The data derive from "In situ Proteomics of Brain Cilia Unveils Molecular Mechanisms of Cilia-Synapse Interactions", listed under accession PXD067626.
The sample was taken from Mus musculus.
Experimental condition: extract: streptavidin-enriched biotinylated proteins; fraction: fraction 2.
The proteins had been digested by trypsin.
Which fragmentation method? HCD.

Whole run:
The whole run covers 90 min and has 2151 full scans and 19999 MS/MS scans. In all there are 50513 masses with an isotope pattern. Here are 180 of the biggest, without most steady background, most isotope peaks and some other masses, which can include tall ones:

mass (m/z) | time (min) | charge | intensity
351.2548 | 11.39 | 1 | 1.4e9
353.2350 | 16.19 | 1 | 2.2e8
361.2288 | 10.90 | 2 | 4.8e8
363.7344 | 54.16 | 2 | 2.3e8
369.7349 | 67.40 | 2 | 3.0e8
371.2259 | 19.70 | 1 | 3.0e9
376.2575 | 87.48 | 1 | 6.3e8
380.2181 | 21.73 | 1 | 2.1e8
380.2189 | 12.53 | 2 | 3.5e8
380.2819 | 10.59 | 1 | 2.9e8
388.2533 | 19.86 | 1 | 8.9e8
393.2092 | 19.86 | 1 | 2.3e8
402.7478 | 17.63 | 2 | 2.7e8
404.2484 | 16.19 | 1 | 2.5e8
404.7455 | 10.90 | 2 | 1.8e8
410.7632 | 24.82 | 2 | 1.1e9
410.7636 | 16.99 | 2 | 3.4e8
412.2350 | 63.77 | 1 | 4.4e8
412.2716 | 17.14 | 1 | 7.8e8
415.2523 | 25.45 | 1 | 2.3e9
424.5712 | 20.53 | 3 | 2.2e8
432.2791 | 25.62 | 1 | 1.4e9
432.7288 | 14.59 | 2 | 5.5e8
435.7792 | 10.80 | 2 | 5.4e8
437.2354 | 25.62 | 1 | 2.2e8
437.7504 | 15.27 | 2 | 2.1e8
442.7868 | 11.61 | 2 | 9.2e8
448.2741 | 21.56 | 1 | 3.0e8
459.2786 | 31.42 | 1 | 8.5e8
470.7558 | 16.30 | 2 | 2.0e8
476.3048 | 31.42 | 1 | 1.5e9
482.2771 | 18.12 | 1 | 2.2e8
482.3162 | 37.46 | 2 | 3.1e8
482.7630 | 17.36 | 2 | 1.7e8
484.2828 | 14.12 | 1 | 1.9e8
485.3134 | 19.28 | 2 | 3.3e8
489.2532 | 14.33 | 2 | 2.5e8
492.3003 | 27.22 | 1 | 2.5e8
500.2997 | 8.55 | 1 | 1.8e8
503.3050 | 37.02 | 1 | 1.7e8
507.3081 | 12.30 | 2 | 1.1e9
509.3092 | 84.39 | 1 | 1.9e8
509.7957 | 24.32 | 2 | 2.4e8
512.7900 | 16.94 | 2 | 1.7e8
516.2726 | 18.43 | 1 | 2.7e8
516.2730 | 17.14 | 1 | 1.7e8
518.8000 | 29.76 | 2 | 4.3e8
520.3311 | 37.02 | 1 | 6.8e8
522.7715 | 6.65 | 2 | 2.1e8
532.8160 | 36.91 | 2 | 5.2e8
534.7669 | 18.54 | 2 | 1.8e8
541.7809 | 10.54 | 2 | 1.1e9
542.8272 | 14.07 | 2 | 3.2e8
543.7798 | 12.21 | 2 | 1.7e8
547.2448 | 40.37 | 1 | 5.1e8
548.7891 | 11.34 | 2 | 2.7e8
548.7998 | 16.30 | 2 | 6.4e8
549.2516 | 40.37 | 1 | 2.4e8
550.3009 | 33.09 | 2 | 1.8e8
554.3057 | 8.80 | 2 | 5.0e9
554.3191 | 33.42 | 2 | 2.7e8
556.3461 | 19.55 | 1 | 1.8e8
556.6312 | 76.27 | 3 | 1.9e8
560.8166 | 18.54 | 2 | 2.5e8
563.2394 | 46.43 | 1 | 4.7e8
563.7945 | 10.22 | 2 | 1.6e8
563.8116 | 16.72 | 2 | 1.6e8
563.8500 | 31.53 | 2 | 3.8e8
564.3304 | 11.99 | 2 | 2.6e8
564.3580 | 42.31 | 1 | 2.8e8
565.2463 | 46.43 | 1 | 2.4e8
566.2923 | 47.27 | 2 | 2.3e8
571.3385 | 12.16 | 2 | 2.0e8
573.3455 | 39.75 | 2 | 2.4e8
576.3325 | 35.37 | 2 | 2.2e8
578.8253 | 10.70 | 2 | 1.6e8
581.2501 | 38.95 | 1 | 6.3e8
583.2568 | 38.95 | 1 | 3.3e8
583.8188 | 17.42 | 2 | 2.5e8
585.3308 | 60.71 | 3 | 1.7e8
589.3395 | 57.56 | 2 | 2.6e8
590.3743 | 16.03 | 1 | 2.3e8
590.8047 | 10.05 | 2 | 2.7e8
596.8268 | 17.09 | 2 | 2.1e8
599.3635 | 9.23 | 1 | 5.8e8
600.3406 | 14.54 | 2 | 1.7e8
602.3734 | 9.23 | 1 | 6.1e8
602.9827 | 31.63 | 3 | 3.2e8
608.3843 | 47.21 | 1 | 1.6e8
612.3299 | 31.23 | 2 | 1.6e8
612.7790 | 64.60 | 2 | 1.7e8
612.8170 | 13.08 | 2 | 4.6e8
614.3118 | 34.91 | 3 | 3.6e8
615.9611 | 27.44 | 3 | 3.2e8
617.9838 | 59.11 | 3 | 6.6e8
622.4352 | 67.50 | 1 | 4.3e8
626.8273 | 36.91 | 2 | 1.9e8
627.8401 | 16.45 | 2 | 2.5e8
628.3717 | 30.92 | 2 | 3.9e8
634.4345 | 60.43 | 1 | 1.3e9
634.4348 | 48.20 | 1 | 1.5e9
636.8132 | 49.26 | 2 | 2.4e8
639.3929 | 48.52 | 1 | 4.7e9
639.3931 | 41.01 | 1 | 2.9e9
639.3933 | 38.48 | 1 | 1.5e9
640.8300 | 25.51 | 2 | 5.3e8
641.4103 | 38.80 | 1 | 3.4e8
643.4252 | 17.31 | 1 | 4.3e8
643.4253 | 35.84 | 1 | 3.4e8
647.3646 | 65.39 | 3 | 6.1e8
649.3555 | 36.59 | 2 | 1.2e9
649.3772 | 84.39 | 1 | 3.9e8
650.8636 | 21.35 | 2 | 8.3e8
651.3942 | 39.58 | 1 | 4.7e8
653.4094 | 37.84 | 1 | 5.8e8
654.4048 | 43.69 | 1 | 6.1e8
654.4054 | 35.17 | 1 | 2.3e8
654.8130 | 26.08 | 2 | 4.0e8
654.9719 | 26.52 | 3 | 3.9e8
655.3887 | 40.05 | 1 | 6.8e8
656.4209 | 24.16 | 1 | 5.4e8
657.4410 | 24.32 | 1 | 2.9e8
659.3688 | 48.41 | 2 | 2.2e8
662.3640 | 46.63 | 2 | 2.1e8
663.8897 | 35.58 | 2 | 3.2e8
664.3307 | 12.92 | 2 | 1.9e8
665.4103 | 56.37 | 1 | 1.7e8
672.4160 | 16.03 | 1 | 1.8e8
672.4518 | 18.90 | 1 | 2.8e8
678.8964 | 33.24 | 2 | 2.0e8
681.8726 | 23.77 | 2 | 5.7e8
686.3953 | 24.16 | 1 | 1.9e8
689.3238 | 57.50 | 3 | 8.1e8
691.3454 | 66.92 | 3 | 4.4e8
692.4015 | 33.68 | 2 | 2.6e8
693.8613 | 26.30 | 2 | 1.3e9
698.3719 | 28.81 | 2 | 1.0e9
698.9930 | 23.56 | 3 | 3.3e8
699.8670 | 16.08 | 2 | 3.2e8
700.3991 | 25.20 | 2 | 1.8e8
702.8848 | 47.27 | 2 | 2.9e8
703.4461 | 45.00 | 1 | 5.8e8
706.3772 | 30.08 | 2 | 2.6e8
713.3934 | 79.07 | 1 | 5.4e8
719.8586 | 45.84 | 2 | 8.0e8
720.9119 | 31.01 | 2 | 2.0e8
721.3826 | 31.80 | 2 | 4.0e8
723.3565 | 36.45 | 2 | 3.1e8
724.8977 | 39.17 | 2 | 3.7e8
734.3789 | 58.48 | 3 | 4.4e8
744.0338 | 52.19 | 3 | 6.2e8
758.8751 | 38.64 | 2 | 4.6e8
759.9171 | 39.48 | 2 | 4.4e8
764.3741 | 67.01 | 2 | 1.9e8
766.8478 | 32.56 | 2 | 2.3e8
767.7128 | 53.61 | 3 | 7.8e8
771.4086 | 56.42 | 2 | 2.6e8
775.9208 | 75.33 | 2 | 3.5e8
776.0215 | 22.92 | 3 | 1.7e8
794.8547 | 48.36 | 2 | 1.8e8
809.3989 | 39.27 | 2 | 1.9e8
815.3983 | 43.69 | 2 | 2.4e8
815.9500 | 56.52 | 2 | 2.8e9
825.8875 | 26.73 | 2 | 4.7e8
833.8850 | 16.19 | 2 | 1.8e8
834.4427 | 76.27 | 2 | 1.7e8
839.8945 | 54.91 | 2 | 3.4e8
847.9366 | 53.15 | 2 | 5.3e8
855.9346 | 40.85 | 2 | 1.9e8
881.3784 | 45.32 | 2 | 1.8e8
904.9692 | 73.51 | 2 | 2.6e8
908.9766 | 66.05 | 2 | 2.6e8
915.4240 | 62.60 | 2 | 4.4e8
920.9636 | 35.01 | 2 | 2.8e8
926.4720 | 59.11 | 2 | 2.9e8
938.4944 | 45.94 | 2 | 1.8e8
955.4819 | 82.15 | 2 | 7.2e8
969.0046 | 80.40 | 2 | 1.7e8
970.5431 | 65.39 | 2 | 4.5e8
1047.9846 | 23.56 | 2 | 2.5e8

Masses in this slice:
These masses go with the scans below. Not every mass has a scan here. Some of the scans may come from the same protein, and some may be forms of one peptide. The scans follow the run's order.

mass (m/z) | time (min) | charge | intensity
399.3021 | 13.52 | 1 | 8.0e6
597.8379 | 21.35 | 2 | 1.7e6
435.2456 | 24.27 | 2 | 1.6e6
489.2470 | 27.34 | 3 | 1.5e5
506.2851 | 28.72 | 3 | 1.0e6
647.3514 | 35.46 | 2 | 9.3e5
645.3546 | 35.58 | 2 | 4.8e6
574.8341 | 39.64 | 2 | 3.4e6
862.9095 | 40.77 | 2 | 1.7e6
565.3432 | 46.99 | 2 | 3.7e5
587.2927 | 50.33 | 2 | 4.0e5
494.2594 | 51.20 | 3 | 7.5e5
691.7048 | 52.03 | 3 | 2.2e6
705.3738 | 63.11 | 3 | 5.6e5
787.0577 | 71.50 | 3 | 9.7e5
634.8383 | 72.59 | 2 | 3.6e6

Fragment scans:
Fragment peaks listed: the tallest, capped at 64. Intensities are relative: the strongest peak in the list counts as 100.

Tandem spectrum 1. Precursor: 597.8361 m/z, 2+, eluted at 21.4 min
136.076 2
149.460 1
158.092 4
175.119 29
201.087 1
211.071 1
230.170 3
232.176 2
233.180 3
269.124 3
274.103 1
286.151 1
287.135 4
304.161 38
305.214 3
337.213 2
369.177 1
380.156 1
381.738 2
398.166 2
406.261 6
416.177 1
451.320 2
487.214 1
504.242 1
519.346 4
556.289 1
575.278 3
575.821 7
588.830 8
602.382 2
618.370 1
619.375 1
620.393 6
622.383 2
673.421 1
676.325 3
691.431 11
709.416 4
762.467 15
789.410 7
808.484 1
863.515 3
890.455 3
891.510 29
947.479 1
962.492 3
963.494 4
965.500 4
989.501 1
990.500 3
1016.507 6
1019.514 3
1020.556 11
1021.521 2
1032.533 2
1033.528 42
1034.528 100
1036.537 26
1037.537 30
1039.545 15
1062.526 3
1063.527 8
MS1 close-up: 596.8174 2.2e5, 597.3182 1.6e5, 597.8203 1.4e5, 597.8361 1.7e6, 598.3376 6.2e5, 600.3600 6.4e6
Peak identities: 158.092 y1-NH3 | 175.119 y1 | 286.151 y2-H2O | 287.135 y2-NH3 | 304.161 y2 | 305.214 whole tag | 406.261 b1 | 416.177 y3-NH3 | 487.214 y4-NH3 | 504.242 y4 | 519.346 b2 | 575.278 y5 | 588.830 precursor-H2O++ | 602.382 b3-H2O | 620.393 b3 | 673.421 b4-H2O | 676.325 y6 | 691.431 b4 | 762.467 b5 | 789.410 y7 | 863.515 a6 | 891.510 b6 | 1020.556 b7
What it could be: {"[+304.2071]-TLTAAEER": "99%"}

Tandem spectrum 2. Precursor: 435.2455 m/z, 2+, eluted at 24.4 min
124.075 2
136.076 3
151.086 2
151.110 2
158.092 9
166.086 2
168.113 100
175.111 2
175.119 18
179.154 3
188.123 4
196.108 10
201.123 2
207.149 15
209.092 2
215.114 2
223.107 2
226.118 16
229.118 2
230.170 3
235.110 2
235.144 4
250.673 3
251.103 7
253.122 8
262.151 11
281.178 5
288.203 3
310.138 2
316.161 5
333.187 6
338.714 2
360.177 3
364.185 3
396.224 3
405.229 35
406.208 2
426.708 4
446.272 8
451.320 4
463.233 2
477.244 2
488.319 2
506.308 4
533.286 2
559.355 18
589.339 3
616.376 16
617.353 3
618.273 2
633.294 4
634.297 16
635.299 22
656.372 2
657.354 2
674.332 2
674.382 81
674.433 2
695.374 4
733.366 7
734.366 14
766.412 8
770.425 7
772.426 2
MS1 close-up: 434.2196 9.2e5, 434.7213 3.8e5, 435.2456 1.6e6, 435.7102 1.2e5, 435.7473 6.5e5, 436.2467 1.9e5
Peak identities: no ion series assigned
What it could be: none found

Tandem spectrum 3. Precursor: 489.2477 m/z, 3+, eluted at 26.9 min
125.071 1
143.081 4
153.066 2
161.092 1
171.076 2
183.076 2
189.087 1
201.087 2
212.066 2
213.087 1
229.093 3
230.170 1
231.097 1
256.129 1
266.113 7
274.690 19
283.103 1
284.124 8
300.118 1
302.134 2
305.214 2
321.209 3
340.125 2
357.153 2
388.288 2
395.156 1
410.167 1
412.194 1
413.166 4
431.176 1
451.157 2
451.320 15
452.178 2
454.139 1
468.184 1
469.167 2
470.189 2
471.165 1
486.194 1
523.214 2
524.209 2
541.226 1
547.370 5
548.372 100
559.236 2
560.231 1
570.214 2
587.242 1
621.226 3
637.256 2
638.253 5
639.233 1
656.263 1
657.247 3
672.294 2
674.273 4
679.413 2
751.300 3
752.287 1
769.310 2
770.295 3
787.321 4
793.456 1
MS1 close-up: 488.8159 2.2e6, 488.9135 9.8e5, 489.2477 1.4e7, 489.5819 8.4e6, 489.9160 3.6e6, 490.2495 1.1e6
Peak identities: 161.092 int ST-CO | 171.076 int ST-H2O | 183.076 b2-H2O | 189.087 int ST | 201.087 b2 | 213.087 int TE-H2O | 229.093 int NN | 231.097 int TE | 274.690 y2++ | 284.124 b3-H2O | 302.134 b3 | 305.214 whole tag | 357.153 int GANN | 413.166 b4-H2O | 431.176 b4 | 451.320 y1 | 470.189 b5-H2O | 541.226 b6-H2O | 548.372 y2 | 559.236 b6 | 679.413 y3 | 769.310 b8-H2O | 770.295 b8-NH3 | 787.321 b8 | 793.456 y4
What it could be: {"[+42.0106]-ASTEGANNMPK[+304.2071]": "99%"}

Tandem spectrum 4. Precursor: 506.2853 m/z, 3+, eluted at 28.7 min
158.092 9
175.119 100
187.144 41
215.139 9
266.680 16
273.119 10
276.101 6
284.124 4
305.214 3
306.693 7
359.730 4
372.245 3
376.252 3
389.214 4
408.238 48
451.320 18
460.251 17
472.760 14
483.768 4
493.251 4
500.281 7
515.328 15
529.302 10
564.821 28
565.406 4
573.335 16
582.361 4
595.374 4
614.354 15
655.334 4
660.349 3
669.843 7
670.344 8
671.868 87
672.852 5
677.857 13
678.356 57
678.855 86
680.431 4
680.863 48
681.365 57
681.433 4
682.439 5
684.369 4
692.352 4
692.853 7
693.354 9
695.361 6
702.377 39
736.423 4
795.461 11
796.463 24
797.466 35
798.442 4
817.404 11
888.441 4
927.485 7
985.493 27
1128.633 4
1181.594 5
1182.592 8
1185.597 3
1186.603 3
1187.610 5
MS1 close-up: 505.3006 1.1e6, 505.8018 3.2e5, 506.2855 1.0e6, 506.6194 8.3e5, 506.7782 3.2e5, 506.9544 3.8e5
Peak identities: 158.092 y1-NH3 | 175.119 y1 | 266.680 b2++ | 273.119 y2-NH3 | 284.124 int PAD | 305.214 whole tag | 306.693 b3-NH3++ | 376.252 b1 | 389.214 y3 | 408.238 b5++ | 460.251 y4 | 472.760 b6++ | 493.251 y9++ | 500.281 precursor-H2O+++ | 515.328 b2-NH3 | 529.302 b7++ | 564.821 b8++ | 573.335 y5 | 614.354 b9++ | 671.868 b10++ | 684.369 y6-H2O | 702.377 y6 | 797.466 b5-H2O | 798.442 b5-NH3 | 817.404 y7 | 888.441 y8 | 927.485 b6-NH3 | 985.493 y9 | 1128.633 b8
What it could be: {"[+304.2071]-ARPADEIAVDR": "99%"}

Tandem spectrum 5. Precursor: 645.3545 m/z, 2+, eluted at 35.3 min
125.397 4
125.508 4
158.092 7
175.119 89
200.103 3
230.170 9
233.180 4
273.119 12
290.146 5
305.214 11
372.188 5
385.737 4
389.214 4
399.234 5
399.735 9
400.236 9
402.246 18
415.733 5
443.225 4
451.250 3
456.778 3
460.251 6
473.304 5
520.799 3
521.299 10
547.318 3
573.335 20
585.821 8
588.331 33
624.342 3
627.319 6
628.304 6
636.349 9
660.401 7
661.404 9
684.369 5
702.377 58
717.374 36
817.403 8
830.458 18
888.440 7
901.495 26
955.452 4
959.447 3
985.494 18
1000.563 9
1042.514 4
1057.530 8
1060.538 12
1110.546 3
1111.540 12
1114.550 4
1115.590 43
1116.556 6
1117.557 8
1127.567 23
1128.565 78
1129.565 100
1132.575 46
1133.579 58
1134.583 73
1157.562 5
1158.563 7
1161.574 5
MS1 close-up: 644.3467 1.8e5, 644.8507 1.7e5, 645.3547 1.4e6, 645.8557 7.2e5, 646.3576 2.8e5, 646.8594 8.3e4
Against scan 4, the neutral mass is about 227.14 Da lighter. Recurring here: that scan's y1, y3, y4, y5, y6, y7 and y8. Shifted by that mass: scan 4's b8 to 901.495 (b6 here).
Peak identities: 158.092 y1-NH3 | 175.119 y1 | 273.119 y2-NH3 | 290.146 y2 | 305.214 whole tag | 372.188 y3-NH3 | 389.214 y3 | 443.225 y4-NH3 | 460.251 y4 | 473.304 b2 | 573.335 y5 | 588.331 b3 | 636.349 precursor-H2O++ | 684.369 y6-H2O | 702.377 y6 | 717.374 b4 | 817.403 y7 | 830.458 b5 | 888.440 y8 | 901.495 b6 | 1000.563 b7 | 1115.590 b8
What it could be: {"[+304.2071]-PADEIAVDR": "99%"}

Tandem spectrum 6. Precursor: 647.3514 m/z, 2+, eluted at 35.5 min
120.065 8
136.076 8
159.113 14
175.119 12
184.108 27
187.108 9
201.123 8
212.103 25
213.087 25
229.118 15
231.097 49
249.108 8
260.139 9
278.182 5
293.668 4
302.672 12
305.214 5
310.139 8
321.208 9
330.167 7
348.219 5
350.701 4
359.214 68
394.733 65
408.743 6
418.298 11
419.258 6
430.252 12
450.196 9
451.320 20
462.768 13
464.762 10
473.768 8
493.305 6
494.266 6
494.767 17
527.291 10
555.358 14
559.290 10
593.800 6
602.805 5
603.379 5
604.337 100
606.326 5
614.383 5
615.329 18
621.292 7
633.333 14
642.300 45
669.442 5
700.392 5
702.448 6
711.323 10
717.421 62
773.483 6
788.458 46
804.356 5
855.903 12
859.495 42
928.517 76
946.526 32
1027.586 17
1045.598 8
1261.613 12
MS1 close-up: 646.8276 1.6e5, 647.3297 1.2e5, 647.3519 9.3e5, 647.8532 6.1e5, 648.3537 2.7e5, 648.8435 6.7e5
Peak identities: 120.065 y1 | 159.113 int SV-CO | 187.108 int SV | 201.123 int VE-CO | 229.118 int VE | 231.097 y2-H2O | 249.108 y2 | 305.214 whole tag | 330.167 y3-H2O | 419.258 b1 | 604.337 b3 | 700.392 b4-NH3 | 717.421 b4 | 788.458 b5 | 859.495 b6 | 928.517 b7-H2O | 946.526 b7 | 1027.586 b8-H2O | 1045.598 b8
What it could be: {"[+304.2071]-NGQLAASVET": "99%"}

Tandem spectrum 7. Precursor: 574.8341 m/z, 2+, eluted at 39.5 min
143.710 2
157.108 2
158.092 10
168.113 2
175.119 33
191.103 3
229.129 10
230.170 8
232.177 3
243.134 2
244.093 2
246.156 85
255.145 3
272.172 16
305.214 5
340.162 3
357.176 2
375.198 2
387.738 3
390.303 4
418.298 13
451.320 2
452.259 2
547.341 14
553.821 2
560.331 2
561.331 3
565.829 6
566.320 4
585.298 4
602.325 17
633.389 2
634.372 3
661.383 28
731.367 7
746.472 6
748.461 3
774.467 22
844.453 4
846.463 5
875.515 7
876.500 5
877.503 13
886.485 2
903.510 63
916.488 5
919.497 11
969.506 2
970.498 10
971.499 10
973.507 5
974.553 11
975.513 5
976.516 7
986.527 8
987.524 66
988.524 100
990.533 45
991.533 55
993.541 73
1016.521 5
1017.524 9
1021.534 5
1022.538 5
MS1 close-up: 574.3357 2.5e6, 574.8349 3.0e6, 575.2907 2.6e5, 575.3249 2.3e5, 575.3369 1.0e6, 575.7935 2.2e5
Peak identities: 157.108 y1-H2O | 158.092 y1-NH3 | 175.119 y1 | 229.129 y2-NH3 | 246.156 y2 | 305.214 whole tag | 357.176 int ENL | 375.198 y3 | 390.303 a1 | 418.298 b1 | 547.341 b2 | 565.829 precursor-H2O++ | 566.320 precursor-NH3++ | 585.298 y5-NH3 | 602.325 y5 | 633.389 a3 | 661.383 b3 | 731.367 y6 | 746.472 a4 | 774.467 b4 | 875.515 a5 | 886.485 b5-NH3 | 903.510 b5 | 974.553 b6
What it could be: {"[+304.2071]-LENLEAR": "99%"}

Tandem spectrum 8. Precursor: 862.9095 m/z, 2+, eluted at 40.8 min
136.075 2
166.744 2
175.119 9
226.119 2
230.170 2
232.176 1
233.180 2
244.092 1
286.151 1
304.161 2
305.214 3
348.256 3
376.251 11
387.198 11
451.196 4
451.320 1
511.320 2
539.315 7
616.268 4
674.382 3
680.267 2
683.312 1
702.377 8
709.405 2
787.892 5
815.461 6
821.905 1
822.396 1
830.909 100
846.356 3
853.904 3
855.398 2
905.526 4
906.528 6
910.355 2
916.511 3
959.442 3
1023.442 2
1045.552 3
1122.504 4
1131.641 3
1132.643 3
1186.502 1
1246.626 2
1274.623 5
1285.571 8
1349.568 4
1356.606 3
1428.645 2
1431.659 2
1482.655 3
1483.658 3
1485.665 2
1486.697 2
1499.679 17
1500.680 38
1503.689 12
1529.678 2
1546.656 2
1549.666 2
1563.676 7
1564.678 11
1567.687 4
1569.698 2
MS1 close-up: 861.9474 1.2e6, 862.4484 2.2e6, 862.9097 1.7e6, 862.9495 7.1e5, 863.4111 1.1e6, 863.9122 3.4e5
Peak identities: 136.075 imm Y | 175.119 y1 | 286.151 y2-H2O | 304.161 y2 | 305.214 whole tag | 348.256 a1 | 376.251 b1 | 387.198 y3-CH4SO | 451.196 y3 | 511.320 a2 | 539.315 b2 | 616.268 y5-CH4SO | 674.382 a3 | 680.267 y5 | 702.377 b3 | 815.461 b4 | 830.909 precursor-CH4SO++ | 846.356 y7-CH4SO | 853.904 precursor-H2O++ | 910.355 y7 | 916.511 b5 | 959.442 y8-CH4SO | 1023.442 y8 | 1045.552 b6 | 1122.504 y9-CH4SO | 1186.502 y9 | 1246.626 a8 | 1274.623 b8 | 1285.571 y10-CH4SO | 1349.568 y10 | 1486.697 b10-CH4SO
What it could be: {"[+304.2071]-AYYLTENDM[+15.9949]ER": "99%"}

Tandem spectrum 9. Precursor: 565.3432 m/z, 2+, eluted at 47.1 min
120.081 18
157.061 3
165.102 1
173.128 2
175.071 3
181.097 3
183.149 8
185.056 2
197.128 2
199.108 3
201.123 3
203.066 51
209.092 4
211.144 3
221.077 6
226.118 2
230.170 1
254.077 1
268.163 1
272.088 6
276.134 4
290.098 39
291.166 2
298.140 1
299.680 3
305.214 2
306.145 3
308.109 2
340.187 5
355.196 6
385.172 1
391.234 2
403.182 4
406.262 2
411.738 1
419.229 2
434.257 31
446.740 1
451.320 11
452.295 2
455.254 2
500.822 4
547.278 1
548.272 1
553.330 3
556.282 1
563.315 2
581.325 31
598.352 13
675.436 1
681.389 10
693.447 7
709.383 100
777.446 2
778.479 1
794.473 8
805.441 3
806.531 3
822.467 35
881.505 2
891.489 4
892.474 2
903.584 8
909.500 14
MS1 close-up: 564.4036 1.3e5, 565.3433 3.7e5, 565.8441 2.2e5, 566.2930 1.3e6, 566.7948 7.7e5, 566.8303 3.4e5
Peak identities: 199.108 a2 | 209.092 b2-H2O | 305.214 whole tag | 306.145 b3-H2O | 419.229 b4-H2O | 451.320 y1 | 452.295 y5++ | 500.822 y6++ | 548.272 b5-H2O | 675.436 y3-H2O | 693.447 y3 | 806.531 y4 | 903.584 y5
What it could be: {"EPPLELK[+304.2071]": "85%", "anything else": "15%"}

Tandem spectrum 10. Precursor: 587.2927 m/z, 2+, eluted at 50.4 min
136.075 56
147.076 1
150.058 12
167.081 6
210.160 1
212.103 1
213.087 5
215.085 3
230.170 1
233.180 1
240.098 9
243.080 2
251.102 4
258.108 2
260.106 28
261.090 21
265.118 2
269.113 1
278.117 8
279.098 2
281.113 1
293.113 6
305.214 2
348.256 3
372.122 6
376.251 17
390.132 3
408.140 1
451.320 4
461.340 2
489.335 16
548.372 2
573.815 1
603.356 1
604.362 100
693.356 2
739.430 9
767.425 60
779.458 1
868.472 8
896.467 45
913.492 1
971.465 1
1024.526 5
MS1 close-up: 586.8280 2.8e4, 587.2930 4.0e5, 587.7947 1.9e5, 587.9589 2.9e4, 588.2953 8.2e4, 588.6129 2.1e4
Peak identities: 136.075 imm Y | 150.058 y1 | 240.098 int EQ-H2O | 251.102 int DY-CO | 258.108 int EQ | 260.106 y2-H2O | 261.090 y2-NH3 | 265.118 int YE-CO | 278.117 y2 | 279.098 int DY | 293.113 int YE | 305.214 whole tag | 348.256 a1 | 376.251 b1 | 390.132 y3-NH3 | 408.140 int DYE | 461.340 a2 | 489.335 b2 | 604.362 b3 | 739.430 a4 | 767.425 b4 | 868.472 a5 | 896.467 b5 | 1024.526 b6
What it could be: {"[+304.2071]-AIDYEQM": "99%"}

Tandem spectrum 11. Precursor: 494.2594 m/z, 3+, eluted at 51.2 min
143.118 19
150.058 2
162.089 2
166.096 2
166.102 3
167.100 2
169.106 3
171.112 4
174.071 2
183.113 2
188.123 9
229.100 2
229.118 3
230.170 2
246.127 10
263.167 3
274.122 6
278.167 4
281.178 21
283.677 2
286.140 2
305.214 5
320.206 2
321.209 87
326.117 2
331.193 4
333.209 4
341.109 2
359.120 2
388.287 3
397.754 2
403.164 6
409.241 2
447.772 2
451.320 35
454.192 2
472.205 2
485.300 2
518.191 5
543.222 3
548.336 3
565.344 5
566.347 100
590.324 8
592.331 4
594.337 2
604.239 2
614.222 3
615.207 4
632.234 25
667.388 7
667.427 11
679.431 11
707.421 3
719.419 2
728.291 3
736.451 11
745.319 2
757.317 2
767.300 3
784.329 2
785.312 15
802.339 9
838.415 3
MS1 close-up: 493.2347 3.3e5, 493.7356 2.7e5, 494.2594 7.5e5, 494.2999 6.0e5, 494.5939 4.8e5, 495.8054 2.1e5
Peak identities: 143.118 int LG-CO | 171.112 int LG | 229.118 int ID | 246.127 a2 | 274.122 b2 | 283.677 y2++ | 286.140 int GID | 305.214 whole tag | 341.109 int EDN-H2O | 359.120 int EDN | 403.164 b3 | 451.320 y1 | 472.205 int LEDN | 518.191 b4 | 548.336 y2-H2O | 566.347 y2 | 604.239 a5 | 614.222 b5-H2O | 615.207 b5-NH3 | 632.234 b5 | 679.431 y3 | 719.419 y4-NH3 | 728.291 b6-NH3 | 736.451 y4 | 745.319 b6 | 784.329 b7-H2O | 785.312 b7-NH3 | 802.339 b7
What it could be: {"C[+57.0215]LEDNLGIDK[+304.2071]": "99%"}

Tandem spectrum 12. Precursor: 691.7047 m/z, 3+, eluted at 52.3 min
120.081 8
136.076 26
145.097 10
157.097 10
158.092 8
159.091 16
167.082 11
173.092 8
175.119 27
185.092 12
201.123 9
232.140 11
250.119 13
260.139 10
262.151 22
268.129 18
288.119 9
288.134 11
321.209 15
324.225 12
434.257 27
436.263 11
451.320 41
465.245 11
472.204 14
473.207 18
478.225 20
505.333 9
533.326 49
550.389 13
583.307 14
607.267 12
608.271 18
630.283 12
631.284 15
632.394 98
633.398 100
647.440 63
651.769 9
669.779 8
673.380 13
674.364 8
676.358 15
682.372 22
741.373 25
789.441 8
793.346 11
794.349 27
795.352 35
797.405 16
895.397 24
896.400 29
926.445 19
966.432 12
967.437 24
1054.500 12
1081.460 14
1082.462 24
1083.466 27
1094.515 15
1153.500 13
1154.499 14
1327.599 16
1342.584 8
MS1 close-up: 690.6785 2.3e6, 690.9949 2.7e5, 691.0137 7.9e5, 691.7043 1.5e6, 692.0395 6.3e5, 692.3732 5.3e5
Peak identities: 136.076 imm Y | 324.225 y3++ | 451.320 y1 | 472.204 int VDEQ | 550.389 y2 | 583.307 b2 | 647.440 y3 | 682.372 b3 | 797.405 b4 | 926.445 b5 | 1054.500 b6 | 1327.599 b9
What it could be: {"[+304.2071]-DYVDEQTGDVPVK[+304.2071]": "99%"}

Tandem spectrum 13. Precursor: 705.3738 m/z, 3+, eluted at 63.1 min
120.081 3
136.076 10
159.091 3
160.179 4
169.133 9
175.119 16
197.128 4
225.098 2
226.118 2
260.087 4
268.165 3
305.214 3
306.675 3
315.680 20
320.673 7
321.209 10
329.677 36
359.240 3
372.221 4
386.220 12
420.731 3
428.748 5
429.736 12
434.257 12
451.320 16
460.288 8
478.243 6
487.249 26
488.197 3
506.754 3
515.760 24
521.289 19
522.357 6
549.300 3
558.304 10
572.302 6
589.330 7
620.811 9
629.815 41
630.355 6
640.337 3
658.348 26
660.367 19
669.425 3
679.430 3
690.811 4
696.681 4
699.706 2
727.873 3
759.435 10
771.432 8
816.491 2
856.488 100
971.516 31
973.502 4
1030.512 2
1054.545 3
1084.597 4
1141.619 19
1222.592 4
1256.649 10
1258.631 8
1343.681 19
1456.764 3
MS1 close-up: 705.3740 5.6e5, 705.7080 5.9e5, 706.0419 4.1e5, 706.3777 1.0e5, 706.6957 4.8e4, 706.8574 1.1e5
Peak identities: 169.133 int PV-CO | 175.119 y1 | 197.128 int PV | 225.098 int SH | 260.087 int SN[+0.9840]G | 268.165 int PVA | 305.214 whole tag | 320.673 b3-H2O++ | 329.677 b3++ | 359.240 y3 | 386.220 b4++ | 420.731 b5-H2O++ | 428.748 y8++ | 429.736 b5++ | 434.257 b1 | 460.288 y4 | 478.243 b6-H2O++ | 487.249 b6++ | 506.754 b7-H2O++ | 515.760 b7++ | 521.289 b2 | 572.302 b8++ | 589.330 y5 | 620.811 b9-H2O++ | 629.815 b9++ | 630.355 a3 | 640.337 b3-H2O | 658.348 b3 | 660.367 y6 | 727.873 b11++ | 759.435 y7 | 771.432 b4 | 856.488 y8 | 971.516 y9 | 1030.512 b7 | 1084.597 y10 | 1141.619 y11 | 1256.649 y12 | 1258.631 b9 | 1343.681 y13 | 1456.764 y14
What it could be: {"[+304.2071]-ESHLSN[+0.9840]GLDPVAETAIR": "99%"}

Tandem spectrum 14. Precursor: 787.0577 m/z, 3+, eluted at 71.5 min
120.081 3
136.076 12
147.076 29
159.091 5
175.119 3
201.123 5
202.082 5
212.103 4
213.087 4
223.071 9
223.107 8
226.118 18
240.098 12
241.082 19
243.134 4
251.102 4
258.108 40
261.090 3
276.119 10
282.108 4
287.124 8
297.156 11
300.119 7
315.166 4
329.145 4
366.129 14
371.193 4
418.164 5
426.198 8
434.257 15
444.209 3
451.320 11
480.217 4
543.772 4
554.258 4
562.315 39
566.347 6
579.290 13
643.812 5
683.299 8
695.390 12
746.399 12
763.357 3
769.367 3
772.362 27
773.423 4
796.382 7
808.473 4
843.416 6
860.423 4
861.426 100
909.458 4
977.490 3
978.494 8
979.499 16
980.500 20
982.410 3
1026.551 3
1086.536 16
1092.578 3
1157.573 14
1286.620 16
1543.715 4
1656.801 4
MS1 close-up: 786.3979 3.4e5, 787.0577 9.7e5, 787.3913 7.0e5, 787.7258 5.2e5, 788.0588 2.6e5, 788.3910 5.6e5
Peak identities: 147.076 y1 | 201.123 int SI | 202.082 int NS | 213.087 int DP | 226.118 int QP | 243.134 int EL | 258.108 y2-H2O | 276.119 y2 | 282.108 int PSD-H2O | 297.156 int PQA | 300.119 int PSD | 315.166 int INS | 329.145 int QAE | 371.193 y3-H2O | 426.198 int PQAE | 434.257 b1 | 444.209 int NSIE | 554.258 int PQAEQ | 562.315 b2 | 683.299 int PQAEQE | 746.399 b4 | 843.416 b5-H2O | 861.426 b5 | 1086.536 b7 | 1157.573 b8 | 1286.620 b9 | 1543.715 b11 | 1656.801 b12
What it could be: {"[+304.2071]-EQPSDPQAEQELINSIEQ": "99%"}

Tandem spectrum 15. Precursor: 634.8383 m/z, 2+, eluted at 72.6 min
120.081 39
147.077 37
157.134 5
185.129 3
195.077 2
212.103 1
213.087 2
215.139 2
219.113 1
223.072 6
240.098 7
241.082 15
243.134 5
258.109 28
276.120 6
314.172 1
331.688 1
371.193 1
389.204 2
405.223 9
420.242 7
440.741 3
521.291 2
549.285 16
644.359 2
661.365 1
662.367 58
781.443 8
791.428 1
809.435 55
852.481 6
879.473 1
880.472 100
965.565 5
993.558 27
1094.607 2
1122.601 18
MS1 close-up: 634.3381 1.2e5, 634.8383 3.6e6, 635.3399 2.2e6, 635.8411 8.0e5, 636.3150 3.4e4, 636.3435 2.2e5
Peak identities: 120.081 imm F | 147.077 y1 | 157.134 int AL-CO | 185.129 int AL | 215.139 int EL-CO | 219.113 int FA | 243.134 int EL | 258.109 y2-H2O | 276.120 y2 | 314.172 int ALE | 371.193 y3-H2O | 389.204 y3 | 420.242 b1 | 521.291 a2 | 549.285 b2 | 644.359 b3-H2O | 662.367 b3 | 781.443 a4 | 791.428 b4-H2O | 809.435 b4 | 852.481 a5 | 880.472 b5 | 965.565 a6 | 993.558 b6 | 1094.607 a7 | 1122.601 b7
What it could be: {"[+304.2071]-DELFALEQ": "99%"}

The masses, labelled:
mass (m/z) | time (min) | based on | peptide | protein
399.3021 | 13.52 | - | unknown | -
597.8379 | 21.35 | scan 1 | [+304.2071]-TLTAAEER | Vps50
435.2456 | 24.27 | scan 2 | unknown | -
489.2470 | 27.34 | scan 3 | [+42.0106]-ASTEGANNMPK[+304.2071] | Slc1a2
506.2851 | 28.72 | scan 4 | [+304.2071]-ARPADEIAVDR | Fscn1
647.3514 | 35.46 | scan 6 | [+304.2071]-NGQLAASVET | Fscn1
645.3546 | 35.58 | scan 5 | [+304.2071]-PADEIAVDR | Fscn1
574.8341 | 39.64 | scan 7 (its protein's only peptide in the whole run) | [+304.2071]-LENLEAR | Predicted gene, 55359 (A0A2I3BQS8) (rests on one peptide)
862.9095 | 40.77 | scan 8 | [+304.2071]-AYYLTENDM[+15.9949]ER | Vps50
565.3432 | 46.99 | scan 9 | EPPLELK[+304.2071] | Arpc2
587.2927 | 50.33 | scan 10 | [+304.2071]-AIDYEQM | Vps50
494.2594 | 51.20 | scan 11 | C[+57.0215]LEDNLGIDK[+304.2071] | Slc1a2
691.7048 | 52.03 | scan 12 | [+304.2071]-DYVDEQTGDVPVK[+304.2071] | Vps50
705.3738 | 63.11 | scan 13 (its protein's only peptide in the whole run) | [+304.2071]-ESHLSN[+0.9840]GLDPVAETAIR | C2cd2l (rests on one peptide)
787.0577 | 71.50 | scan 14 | [+304.2071]-EQPSDPQAEQELINSIEQ | Vps50
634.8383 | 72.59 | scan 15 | [+304.2071]-DELFALEQ | Fscn1

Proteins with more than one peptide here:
- Scans 1, 8, 10, 12 and 14: 5 peptides of Syndetin (Vps50, Q8CI71). These scans cover residues 42-59, 570-582, 695-702, 788-794 and 909-919 of its 964 residues.
- Scans 3 and 11: 2 peptides of Excitatory amino acid transporter 2 (Slc1a2, P43006). These scans cover residues 2-12 and 373-382 of its 572 residues.
- Scans 4, 5, 6 and 15: 4 peptides of Fascin (Fscn1, Q61553). These scans cover residues 157-167, 251-258 and 360-369 of its 493 residues.